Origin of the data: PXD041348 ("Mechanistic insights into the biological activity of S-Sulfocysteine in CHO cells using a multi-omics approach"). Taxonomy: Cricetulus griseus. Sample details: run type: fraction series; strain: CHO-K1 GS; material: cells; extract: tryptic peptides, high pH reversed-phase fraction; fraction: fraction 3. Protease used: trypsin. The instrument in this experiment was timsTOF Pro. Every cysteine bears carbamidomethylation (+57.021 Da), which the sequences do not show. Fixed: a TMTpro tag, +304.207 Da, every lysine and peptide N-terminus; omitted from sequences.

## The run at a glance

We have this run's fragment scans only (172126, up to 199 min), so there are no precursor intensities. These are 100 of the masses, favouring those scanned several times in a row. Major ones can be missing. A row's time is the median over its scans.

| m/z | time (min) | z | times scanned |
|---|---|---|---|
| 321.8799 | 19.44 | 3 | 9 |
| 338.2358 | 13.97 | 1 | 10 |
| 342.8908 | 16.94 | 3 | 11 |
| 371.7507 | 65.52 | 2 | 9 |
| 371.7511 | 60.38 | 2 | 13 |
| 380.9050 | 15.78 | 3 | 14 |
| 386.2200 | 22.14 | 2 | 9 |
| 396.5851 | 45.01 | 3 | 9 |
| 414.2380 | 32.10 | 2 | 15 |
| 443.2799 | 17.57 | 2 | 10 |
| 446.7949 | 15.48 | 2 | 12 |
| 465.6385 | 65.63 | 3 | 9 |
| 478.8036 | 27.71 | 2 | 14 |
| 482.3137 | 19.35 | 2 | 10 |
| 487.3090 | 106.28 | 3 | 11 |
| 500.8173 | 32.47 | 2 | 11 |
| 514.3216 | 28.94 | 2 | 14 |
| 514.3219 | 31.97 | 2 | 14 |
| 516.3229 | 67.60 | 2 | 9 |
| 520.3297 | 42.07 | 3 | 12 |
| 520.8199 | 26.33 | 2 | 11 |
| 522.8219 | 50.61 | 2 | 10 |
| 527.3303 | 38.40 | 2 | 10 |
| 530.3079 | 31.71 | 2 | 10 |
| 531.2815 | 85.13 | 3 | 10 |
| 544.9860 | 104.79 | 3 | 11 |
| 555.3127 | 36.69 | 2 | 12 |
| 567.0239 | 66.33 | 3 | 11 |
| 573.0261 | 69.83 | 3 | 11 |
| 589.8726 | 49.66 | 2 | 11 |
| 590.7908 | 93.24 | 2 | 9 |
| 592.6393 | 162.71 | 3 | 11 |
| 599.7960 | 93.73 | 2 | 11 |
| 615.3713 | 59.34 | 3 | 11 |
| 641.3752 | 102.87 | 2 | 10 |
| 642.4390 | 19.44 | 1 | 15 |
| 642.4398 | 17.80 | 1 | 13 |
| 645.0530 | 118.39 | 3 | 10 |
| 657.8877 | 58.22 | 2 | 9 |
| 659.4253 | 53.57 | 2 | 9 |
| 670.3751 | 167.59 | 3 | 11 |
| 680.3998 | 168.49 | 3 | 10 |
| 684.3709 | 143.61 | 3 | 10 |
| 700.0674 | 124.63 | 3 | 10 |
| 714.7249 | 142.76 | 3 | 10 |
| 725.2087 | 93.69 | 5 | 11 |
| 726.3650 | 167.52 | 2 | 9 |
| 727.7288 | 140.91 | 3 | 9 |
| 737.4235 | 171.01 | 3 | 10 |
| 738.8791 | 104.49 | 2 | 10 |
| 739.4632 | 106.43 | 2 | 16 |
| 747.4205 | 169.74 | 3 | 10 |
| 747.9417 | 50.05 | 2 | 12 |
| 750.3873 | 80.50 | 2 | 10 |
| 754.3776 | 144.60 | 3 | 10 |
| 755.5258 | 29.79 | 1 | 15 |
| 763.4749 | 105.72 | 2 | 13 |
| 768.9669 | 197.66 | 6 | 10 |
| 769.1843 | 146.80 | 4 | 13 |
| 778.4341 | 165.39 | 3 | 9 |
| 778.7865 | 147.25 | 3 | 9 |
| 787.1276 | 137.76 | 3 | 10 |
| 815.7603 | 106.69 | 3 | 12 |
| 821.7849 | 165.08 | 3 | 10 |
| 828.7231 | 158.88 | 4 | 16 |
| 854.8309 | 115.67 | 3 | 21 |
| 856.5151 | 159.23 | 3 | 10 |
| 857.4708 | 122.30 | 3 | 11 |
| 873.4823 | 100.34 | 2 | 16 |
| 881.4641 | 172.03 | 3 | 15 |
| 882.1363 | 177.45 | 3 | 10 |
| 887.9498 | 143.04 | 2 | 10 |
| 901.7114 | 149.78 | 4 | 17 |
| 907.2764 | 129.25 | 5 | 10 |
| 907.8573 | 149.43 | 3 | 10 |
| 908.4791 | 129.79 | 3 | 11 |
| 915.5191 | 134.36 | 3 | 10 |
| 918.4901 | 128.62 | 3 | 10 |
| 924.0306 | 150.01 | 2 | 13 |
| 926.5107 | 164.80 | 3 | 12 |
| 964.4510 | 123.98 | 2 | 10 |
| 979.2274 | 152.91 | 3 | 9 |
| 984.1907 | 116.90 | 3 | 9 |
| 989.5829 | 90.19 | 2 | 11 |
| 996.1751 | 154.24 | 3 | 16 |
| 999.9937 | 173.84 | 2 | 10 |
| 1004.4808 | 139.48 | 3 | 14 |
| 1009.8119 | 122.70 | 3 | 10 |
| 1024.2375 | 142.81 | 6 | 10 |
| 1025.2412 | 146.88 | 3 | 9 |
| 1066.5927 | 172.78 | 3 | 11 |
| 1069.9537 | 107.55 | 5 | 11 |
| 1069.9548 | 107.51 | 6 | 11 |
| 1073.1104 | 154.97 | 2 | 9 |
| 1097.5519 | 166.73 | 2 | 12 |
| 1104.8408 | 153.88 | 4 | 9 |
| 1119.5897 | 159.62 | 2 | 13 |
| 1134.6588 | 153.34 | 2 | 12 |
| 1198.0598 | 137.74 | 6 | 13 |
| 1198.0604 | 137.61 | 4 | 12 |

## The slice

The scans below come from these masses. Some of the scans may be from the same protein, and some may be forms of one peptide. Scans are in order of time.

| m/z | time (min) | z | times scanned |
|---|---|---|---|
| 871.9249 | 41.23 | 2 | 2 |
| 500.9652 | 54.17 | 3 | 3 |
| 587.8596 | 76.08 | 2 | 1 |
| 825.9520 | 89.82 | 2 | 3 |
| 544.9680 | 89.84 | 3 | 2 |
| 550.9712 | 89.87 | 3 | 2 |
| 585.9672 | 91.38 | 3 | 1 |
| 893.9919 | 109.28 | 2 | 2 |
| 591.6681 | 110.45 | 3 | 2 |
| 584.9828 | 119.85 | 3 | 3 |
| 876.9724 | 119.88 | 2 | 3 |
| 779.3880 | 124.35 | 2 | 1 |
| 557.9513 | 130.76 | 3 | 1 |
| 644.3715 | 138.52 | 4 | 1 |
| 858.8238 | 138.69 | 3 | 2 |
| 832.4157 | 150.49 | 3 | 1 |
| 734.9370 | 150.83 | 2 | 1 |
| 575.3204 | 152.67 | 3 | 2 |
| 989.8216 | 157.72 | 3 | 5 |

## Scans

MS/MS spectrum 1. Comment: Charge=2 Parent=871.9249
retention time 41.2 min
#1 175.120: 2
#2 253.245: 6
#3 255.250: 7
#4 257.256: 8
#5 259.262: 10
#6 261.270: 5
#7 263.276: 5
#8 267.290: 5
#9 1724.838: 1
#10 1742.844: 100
Peak labels: 175.120 -> y1, 1742.844 -> parent
Top hit: GSDSSGSTESGAGAIR - about even, 60% / other - about even, 40%
Protein: ATPase inhibitor, mitochondrial (Atp5if1, G3H1Z3), if the peptide is right

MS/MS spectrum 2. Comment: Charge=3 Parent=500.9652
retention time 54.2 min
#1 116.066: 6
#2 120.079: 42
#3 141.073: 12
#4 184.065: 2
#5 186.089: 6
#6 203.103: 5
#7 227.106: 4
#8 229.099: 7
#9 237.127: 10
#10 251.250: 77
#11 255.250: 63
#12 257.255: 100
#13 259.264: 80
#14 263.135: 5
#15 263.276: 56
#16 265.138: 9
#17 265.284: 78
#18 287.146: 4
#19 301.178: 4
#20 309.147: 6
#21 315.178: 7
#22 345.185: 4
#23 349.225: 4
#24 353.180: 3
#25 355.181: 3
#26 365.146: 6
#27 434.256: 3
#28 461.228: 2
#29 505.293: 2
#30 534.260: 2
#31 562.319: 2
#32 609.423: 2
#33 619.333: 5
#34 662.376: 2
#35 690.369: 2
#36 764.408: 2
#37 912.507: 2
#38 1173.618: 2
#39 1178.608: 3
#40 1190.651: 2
Peak labels: 434.256 -> b1, 505.293 -> b2, 562.319 -> b3, 619.333 -> b4, 690.369 -> b5, 662.376 -> a5, 120.079 -> imm. F
Top hit: EAGGAFGKR - highly likely, 90%
Protein: ATPase inhibitor, mitochondrial (Atp5if1, G3H1Z3)

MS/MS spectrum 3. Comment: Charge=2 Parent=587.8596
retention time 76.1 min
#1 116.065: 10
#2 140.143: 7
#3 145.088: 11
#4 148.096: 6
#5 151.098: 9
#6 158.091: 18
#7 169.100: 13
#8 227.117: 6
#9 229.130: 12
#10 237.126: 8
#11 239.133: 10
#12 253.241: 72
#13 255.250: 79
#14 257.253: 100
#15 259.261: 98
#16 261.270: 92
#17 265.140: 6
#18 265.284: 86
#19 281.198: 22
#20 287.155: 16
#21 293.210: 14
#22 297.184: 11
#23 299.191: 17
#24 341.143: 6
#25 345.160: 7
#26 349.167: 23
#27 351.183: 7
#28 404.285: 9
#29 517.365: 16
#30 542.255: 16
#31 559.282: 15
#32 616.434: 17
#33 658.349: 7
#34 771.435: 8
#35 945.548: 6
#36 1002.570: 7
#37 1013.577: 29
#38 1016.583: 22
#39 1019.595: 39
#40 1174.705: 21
Peak labels: 559.282 -> y5, 658.349 -> y6, 771.435 -> y7, 404.285 -> b1, 517.365 -> b2, 616.434 -> b3, 158.091 -> y1-NH3, 542.255 -> y5-NH3, 1174.705 -> parent
Top hit: VLVPATDR - highly likely, 90%
Protein: Eukaryotic translation initiation factor 3 subunit E (Eif3e, A0A8C2LQW5)

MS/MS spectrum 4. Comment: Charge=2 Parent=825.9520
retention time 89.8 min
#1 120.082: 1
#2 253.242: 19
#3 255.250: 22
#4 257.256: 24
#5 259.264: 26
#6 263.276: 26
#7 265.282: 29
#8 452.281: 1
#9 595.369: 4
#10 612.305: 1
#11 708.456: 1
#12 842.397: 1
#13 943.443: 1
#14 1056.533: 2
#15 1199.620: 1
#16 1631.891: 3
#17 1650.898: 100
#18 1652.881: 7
Peak labels: 595.369 -> y3, 708.456 -> y4, 1199.620 -> y8, 452.281 -> b1, 612.305 -> b2, 842.397 -> b4, 943.443 -> b5, 1056.533 -> b6, 1650.898 -> parent, 120.082 -> imm. F
Top hit: FCETTIGSK - highly likely, 90%
Protein: Glycerol-3-phosphate dehydrogenase [NAD(+)] (Gpd1l, A0A8C2QIW2)

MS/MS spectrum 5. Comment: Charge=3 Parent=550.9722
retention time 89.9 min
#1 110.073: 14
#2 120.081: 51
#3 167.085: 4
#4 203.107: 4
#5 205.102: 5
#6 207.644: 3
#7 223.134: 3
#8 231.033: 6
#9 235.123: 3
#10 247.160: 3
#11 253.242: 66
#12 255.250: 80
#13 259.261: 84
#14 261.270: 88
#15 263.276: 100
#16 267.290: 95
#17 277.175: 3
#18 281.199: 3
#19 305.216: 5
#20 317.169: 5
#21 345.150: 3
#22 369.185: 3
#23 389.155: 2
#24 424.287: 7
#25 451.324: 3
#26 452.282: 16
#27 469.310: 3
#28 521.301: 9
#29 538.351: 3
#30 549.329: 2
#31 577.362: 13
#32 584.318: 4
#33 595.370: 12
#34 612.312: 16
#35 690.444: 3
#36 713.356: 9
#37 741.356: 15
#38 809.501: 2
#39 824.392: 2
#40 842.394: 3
The same neutral mass as scan 4, in a different charge state and at about the same time. Recurring here: scan 4's b1, b2, b4 and y3.
Peak labels: 451.324 -> y1, 538.351 -> y2, 595.370 -> y3, 809.501 -> y5, 452.282 -> b1, 612.312 -> b2, 741.356 -> b3, 842.394 -> b4, 577.362 -> y3-H2O, 690.444 -> y4-H2O, 824.392 -> b4-H2O, 424.287 -> a1, 584.318 -> a2, 713.356 -> a3, 120.081 -> imm. F, 305.216 -> intact tag
Top hit: FCETTIGSK - almost certain, 99%
Protein: Glycerol-3-phosphate dehydrogenase [NAD(+)] (Gpd1l, A0A8C2QIW2)

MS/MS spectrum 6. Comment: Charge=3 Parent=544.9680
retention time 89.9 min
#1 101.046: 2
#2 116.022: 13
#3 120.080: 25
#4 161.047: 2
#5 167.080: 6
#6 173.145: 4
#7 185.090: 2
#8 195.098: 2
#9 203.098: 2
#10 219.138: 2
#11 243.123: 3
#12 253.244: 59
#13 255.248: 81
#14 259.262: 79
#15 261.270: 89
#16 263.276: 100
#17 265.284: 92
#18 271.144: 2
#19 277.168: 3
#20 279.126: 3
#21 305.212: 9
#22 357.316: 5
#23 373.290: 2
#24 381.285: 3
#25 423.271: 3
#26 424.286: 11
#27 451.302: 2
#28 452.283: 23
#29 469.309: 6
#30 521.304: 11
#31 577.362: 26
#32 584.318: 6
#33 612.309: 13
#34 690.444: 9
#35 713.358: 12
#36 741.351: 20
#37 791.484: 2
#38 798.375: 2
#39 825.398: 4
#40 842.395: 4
Against scan 4, this peptide measures about 18.01 Da lighter. Shared peaks include that scan's b1, b2 and b4. Shifted by that mass: that scan's y3 to 577.362, y4 to 690.444.
Peak labels: 577.362 -> y3, 690.444 -> y4, 791.484 -> y5, 452.283 -> b1, 612.309 -> b2, 741.351 -> b3, 842.395 -> b4, 424.286 -> a1, 584.318 -> a2, 713.358 -> a3, 120.080 -> imm. F, 305.212 -> intact tag
Top hit: FCETTIGS(-h2o)K - highly likely, 85% / other - less likely, 15%
Protein: Glycerol-3-phosphate dehydrogenase [NAD(+)] (Gpd1l, A0A8C2QIW2)

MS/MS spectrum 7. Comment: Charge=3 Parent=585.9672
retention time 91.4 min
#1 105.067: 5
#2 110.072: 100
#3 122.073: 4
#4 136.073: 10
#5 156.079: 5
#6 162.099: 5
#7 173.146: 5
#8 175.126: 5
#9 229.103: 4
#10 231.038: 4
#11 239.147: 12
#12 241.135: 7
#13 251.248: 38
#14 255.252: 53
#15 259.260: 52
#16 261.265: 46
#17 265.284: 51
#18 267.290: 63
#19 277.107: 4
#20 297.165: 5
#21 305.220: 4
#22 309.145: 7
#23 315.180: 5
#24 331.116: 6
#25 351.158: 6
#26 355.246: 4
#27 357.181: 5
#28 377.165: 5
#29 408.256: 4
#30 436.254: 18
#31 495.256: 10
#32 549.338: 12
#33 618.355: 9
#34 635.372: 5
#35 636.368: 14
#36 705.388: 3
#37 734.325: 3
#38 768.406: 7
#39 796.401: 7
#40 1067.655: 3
Peak labels: 495.256 -> y4, 436.254 -> b1, 549.338 -> b2, 636.368 -> b3, 796.401 -> b4, 618.355 -> b3-H2O, 408.256 -> a1, 768.406 -> a4, 110.072 -> imm. H
Top hit: MLSCLQSHPEHI - more likely than not, 65% / other - less likely, 35%
Protein: Glycerol-3-phosphate dehydrogenase [NAD(+)] (Gpd1l, A0A8C2QIW2), if the peptide is right

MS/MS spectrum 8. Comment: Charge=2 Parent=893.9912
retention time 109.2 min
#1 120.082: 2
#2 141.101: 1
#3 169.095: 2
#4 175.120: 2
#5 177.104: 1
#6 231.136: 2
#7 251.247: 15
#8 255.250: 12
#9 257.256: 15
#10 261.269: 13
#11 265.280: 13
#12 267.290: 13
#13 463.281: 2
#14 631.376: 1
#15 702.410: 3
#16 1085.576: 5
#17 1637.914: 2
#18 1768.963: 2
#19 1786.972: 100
Peak labels: 175.120 -> y1, 1085.576 -> y11, 463.281 -> b2, 631.376 -> b4, 702.410 -> b5, 1786.972 -> parent, 120.082 -> imm. F
Top hit: ASPAAPPLAAAADGFR - highly likely, 90%
Protein: Acyl-coenzyme A diphosphatase NUDT19 (A0A8C2QJN3)

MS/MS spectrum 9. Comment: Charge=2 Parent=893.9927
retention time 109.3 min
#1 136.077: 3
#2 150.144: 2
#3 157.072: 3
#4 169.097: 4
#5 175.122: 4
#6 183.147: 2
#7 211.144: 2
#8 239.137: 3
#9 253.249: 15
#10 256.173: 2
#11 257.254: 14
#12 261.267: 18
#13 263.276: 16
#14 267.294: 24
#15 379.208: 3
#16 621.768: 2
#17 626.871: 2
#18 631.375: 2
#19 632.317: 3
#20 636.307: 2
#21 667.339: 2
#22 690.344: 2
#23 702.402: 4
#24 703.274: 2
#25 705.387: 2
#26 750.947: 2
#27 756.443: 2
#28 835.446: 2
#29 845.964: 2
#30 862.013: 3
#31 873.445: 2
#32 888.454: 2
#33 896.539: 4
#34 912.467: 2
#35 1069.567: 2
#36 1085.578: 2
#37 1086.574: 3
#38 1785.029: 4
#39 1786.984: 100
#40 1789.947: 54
The same precursor as scan 8 and at about the same time. Shared peaks include scan 8's b4, b5, y1 and y11.
Peak labels: 175.122 -> y1, 379.208 -> y3, 636.307 -> y6, 1085.578 -> y11, 631.375 -> b4, 702.402 -> b5, 873.445 -> y9-H2O, 1786.984 -> parent, 1086.574 -> y11 13C
Top hit: ASPAAPPLAAAADGFR - highly likely, 90%
Protein: Acyl-coenzyme A diphosphatase NUDT19 (A0A8C2QJN3)

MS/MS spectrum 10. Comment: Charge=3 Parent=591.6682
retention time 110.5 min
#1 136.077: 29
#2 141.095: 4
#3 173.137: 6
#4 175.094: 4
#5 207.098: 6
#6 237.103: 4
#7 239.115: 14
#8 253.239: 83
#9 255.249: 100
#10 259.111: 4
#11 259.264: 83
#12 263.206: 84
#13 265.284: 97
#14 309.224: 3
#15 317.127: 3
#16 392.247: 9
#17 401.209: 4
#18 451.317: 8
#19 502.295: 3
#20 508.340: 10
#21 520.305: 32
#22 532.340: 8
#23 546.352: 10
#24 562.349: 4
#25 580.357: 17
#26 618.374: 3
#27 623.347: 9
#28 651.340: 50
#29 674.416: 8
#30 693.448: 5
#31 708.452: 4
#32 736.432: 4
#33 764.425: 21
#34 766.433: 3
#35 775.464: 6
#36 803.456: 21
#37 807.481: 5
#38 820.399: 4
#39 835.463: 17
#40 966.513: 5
Peak labels: 451.317 -> y1, 580.357 -> y2, 693.448 -> y3, 807.481 -> y4, 392.247 -> b1, 520.305 -> b2, 651.340 -> b3, 764.425 -> b4, 835.463 -> b5, 966.513 -> b6, 562.349 -> y2-H2O, 502.295 -> b2-H2O, 623.347 -> a3, 736.432 -> a4, 317.127 -> int AMN
Top hit: SQMLAMNIEK - almost certain, 99%
Protein: Eukaryotic translation initiation factor 3 subunit E (Eif3e, A0A8C2LQW5)

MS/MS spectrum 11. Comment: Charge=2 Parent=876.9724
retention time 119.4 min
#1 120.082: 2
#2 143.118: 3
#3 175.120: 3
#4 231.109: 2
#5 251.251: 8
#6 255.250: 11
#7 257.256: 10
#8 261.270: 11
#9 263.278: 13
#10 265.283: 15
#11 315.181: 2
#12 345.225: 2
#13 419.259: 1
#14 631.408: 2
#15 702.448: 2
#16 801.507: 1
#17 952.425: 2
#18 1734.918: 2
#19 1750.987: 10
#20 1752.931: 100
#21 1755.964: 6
Peak labels: 175.120 -> y1, 345.225 -> y3, 952.425 -> y9, 419.259 -> b1, 631.408 -> b3, 702.448 -> b4, 801.507 -> b5, 1752.931 -> parent, 120.082 -> imm. F
Top hit: NIVAVGAGFCDGLR - highly likely, 90%
Protein: Glycerol-3-phosphate dehydrogenase [NAD(+)] (Gpd1l, A0A8C2QIW2)

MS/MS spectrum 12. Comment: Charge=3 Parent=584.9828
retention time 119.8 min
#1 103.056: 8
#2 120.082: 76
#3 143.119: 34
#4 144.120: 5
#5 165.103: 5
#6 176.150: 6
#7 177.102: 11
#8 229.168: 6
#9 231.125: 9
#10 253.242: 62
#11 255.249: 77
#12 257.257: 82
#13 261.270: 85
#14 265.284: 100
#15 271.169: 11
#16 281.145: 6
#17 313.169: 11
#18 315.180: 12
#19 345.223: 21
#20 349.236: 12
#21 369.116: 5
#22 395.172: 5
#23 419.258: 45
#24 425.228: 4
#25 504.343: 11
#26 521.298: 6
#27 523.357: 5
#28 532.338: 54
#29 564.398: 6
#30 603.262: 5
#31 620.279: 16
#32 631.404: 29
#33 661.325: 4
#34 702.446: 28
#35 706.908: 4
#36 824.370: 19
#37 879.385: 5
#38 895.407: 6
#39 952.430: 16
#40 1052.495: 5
Same neutral mass as scan 11, at another charge and at about the same time. Shared peaks include scan 11's b1, b3, b4, y3 and y9.
Peak labels: 345.223 -> y3, 620.279 -> y5, 824.370 -> y7, 895.407 -> y8, 952.430 -> y9, 419.258 -> b1, 532.338 -> b2, 631.404 -> b3, 702.446 -> b4, 603.262 -> y5-NH3, 504.343 -> a2, 120.082 -> imm. F
Top hit: NIVAVGAGFCDGLR - almost certain, 99%
Protein: Glycerol-3-phosphate dehydrogenase [NAD(+)] (Gpd1l, A0A8C2QIW2)

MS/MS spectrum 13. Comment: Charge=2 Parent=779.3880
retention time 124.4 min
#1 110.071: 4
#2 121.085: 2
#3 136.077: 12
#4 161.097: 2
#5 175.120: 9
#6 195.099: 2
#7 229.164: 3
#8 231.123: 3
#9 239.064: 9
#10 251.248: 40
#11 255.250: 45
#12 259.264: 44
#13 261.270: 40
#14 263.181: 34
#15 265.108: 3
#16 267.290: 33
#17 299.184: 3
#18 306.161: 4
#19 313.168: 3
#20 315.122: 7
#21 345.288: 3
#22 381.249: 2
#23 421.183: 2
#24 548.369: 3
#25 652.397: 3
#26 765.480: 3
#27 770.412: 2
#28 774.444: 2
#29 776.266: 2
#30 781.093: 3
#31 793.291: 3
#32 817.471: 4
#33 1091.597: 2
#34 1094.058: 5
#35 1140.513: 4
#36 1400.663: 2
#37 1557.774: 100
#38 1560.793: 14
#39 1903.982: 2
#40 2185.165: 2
Peak labels: 175.120 -> y1, 306.161 -> y2, 421.183 -> y3, 793.291 -> y6, 652.397 -> b3, 765.480 -> b4, 776.266 -> y6-NH3, 1557.774 -> parent
Top hit: LFSIPCDDMR - highly likely, 90%
Protein: Sphingosine-1-phosphate phosphatase 1 (Sgpp1, A0A8C2LER7)

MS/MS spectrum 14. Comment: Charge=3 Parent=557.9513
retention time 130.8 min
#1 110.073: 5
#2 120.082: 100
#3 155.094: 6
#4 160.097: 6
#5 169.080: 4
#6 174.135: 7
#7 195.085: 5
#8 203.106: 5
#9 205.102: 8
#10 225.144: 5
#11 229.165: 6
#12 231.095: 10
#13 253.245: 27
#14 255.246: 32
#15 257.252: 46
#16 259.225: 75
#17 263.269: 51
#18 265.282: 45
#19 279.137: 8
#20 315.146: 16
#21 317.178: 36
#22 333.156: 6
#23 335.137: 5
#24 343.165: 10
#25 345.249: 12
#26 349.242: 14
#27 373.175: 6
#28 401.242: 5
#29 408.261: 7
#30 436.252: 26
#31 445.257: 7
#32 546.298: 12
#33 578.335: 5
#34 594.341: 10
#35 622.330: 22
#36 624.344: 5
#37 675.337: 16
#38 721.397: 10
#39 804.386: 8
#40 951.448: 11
Peak labels: 546.298 -> y5, 675.337 -> y6, 804.386 -> y7, 951.448 -> y8, 436.252 -> b1, 622.330 -> b2, 721.397 -> b3, 408.261 -> a1, 594.341 -> a2, 120.082 -> imm. F
Top hit: MWVFEETVNGR - almost certain, 99%
Protein: Glycerol-3-phosphate dehydrogenase [NAD(+)] (Gpd1l, A0A8C2QIW2)

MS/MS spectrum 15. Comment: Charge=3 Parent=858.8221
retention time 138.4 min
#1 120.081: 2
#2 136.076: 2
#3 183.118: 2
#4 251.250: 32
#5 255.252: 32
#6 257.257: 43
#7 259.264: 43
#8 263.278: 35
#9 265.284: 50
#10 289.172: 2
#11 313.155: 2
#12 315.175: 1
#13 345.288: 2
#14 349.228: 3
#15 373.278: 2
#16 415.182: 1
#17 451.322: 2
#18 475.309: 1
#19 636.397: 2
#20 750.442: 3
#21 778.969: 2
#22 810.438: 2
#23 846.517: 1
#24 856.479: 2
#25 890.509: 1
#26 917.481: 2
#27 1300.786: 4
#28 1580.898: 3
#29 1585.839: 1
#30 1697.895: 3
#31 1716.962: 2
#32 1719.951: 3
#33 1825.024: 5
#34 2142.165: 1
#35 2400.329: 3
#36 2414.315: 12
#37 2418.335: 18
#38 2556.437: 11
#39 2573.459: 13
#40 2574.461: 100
Peak labels: 451.322 -> y1, 636.397 -> y3, 750.442 -> y4, 890.509 -> b5, 1580.898 -> b8, 856.479 -> b9^2, 1825.024 -> b10, 2574.461 -> parent
Top hit: TIEELEKEMLNGQK - highly likely, 90%
Protein: Glycerol-3-phosphate dehydrogenase [NAD(+)] (Gpd1l, A0A8C2QIW2)

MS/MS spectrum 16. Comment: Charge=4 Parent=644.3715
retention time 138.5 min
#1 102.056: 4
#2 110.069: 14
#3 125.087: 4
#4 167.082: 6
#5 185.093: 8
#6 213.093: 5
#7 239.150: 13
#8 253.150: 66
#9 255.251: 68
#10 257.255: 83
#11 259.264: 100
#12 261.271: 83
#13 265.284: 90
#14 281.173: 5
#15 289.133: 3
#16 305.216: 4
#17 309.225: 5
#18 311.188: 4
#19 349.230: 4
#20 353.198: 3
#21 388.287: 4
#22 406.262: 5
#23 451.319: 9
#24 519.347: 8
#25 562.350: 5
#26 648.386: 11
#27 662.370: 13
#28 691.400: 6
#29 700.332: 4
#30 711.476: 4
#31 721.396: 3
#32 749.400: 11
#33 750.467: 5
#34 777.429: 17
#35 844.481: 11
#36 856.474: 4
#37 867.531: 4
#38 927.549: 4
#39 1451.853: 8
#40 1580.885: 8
The same neutral mass as scan 15, in a different charge state and at about the same time. The peaks in common include that scan's b8, b9^2 and y1.
Peak labels: 451.319 -> y1, 406.262 -> b1, 519.347 -> b2, 648.386 -> b3, 777.429 -> b4, 1451.853 -> b7, 1580.885 -> b8, 856.474 -> b9^2, 562.350 -> y2-NH3, 102.056 -> imm. E, 305.216 -> intact tag
Top hit: TIEELEKEMLNGQK - highly likely, 90%
Protein: Glycerol-3-phosphate dehydrogenase [NAD(+)] (Gpd1l, A0A8C2QIW2)

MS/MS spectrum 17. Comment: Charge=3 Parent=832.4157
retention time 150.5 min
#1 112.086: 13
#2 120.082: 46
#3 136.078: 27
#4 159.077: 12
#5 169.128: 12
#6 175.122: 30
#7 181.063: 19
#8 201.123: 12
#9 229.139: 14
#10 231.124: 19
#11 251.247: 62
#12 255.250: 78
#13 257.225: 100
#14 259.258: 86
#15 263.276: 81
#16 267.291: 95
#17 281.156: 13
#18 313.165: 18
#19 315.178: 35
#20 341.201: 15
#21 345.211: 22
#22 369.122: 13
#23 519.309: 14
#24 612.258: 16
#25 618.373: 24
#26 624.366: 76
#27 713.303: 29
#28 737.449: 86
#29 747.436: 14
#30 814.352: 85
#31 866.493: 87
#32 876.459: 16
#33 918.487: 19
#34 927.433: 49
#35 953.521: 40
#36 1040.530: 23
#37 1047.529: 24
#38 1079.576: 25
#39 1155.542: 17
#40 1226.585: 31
Peak labels: 175.122 -> y1, 612.258 -> y5, 713.303 -> y6, 814.352 -> y7, 927.433 -> y8, 1040.530 -> y9, 1155.542 -> y10, 1226.585 -> y11, 624.366 -> b3, 737.449 -> b4, 866.493 -> b5, 953.521 -> b6, 112.086 -> imm. R-NH3, 120.082 -> imm. F, 136.078 -> imm. Y
Top hit: ATFLESCGVADLITTCYGGR - almost certain, 99%
Protein: Glycerol-3-phosphate dehydrogenase [NAD(+)] (Gpd1l, A0A8C2QIW2)

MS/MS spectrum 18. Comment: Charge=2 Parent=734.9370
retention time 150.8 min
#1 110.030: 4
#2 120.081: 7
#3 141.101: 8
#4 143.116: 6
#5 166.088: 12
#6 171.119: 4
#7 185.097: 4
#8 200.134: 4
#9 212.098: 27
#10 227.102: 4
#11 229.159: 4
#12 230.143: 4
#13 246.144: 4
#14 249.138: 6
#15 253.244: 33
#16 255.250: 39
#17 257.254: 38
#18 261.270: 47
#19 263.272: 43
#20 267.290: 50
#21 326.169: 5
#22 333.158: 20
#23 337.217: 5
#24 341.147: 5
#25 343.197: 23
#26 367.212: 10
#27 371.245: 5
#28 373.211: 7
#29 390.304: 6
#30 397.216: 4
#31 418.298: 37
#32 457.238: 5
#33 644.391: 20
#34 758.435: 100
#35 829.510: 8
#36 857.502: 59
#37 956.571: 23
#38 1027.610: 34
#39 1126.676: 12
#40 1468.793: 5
Peak labels: 246.144 -> y2, 343.197 -> y3, 418.298 -> b1, 644.391 -> b3, 758.435 -> b4, 857.502 -> b5, 956.571 -> b6, 1027.610 -> b7, 1126.676 -> b8, 326.169 -> y3-NH3, 390.304 -> a1, 829.510 -> a5, 227.102 -> int PE, 341.147 -> int PEN
Top hit: LPENVVAVPNL - almost certain, 99%
Protein: Glycerol-3-phosphate dehydrogenase [NAD(+)] (Gpd1l, A0A8C2QIW2)

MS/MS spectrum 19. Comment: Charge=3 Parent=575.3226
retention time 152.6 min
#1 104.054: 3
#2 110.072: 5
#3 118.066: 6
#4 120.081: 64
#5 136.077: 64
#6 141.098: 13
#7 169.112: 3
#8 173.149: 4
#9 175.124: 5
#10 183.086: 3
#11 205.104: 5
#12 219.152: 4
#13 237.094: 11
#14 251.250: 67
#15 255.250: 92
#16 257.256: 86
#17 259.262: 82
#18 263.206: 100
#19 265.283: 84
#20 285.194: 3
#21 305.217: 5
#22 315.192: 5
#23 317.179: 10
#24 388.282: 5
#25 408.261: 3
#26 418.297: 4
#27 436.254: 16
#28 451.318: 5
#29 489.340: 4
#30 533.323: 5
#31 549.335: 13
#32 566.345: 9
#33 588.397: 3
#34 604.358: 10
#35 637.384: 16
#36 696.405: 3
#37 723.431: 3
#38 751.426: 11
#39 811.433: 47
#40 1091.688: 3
Peak labels: 451.318 -> y1, 566.345 -> y2, 637.384 -> y3, 436.254 -> b1, 549.335 -> b2, 696.405 -> b3, 811.433 -> b4, 408.261 -> a1, 104.054 -> imm. M, 120.081 -> imm. F, 136.077 -> imm. Y
Top hit: MLFDYLADK - almost certain, 99%
Protein: Eukaryotic translation initiation factor 3 subunit E (Eif3e, A0A8C2LQW5)

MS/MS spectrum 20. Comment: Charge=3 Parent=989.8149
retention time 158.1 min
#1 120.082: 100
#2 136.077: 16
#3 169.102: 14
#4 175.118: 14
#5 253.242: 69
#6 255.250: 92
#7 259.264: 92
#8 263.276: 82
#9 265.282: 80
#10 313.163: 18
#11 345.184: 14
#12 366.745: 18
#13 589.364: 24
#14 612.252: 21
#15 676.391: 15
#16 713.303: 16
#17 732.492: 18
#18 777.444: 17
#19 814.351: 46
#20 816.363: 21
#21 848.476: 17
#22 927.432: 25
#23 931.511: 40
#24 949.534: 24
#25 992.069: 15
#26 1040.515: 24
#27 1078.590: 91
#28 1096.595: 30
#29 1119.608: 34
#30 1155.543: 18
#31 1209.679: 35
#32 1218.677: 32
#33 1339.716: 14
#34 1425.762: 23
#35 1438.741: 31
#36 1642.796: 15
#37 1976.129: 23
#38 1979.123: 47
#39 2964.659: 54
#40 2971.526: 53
Compared with scan 17, the neutral mass is about 472.20 Da heavier. Shared peaks include that scan's y1, y5, y6, y7, y8, y9 and y10.
Peak labels: 175.118 -> y1, 612.252 -> y5, 713.303 -> y6, 814.351 -> y7, 927.432 -> y8, 1040.515 -> y9, 1155.543 -> y10, 589.364 -> b3, 676.391 -> b4, 777.444 -> b5, 848.476 -> b6, 949.534 -> b7, 1096.595 -> b8, 1209.679 -> b9, 1425.762 -> b11, 1642.796 -> b13, 931.511 -> b7-H2O, 1078.590 -> b8-H2O, 120.082 -> imm. F, 136.077 -> imm. Y
Top hit: GQVSTATFLESCGVADLITTCYGGR - almost certain, 99%
Protein: Glycerol-3-phosphate dehydrogenase [NAD(+)] (Gpd1l, A0A8C2QIW2)

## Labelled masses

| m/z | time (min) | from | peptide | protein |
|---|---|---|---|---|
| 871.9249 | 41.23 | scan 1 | GSDSSGSTESGAGAIR (uncertain) | Atp5if1, if the peptide is right |
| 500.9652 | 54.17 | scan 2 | EAGGAFGKR | Atp5if1 |
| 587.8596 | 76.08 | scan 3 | VLVPATDR | Eif3e |
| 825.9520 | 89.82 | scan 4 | FCETTIGSK | Gpd1l |
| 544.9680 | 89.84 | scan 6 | FCETTIGS(-h2o)K | Gpd1l |
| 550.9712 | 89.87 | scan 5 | FCETTIGSK | Gpd1l |
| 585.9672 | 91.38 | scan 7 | MLSCLQSHPEHI (uncertain) | Gpd1l, if the peptide is right |
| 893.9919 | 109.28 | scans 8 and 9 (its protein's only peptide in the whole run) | ASPAAPPLAAAADGFR | Acyl-coenzyme A diphosphatase NUDT19 (A0A8C2QJN3) (rests on one peptide) |
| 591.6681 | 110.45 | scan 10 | SQMLAMNIEK | Eif3e |
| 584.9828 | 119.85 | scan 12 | NIVAVGAGFCDGLR | Gpd1l |
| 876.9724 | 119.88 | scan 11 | NIVAVGAGFCDGLR | Gpd1l |
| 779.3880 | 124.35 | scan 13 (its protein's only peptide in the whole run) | LFSIPCDDMR | Sgpp1 (rests on one peptide) |
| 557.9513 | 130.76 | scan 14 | MWVFEETVNGR | Gpd1l |
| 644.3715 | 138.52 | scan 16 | TIEELEKEMLNGQK | Gpd1l |
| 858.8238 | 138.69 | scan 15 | TIEELEKEMLNGQK | Gpd1l |
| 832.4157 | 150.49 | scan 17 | ATFLESCGVADLITTCYGGR | Gpd1l |
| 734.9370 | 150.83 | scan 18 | LPENVVAVPNL | Gpd1l |
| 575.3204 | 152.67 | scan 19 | MLFDYLADK | Eif3e |
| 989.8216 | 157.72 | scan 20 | GQVSTATFLESCGVADLITTCYGGR | Gpd1l |

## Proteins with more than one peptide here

- Scans 3, 10 and 19: 3 peptides of Eukaryotic translation initiation factor 3 subunit E (Eif3e, A0A8C2LQW5). These scans cover residues 112-120, 156-163 and 415-424 of its 445 residues.
- Scans 4, 5, 6, 11, 12, 14, 15, 16, 17, 18 and 20: 7 peptides of Glycerol-3-phosphate dehydrogenase [NAD(+)] (Gpd1l, A0A8C2QIW2). These scans cover residues 40-50, 71-81, 163-171, 207-220, 247-271 and 285-298 of its 351 residues. Scan 7 may belong here too.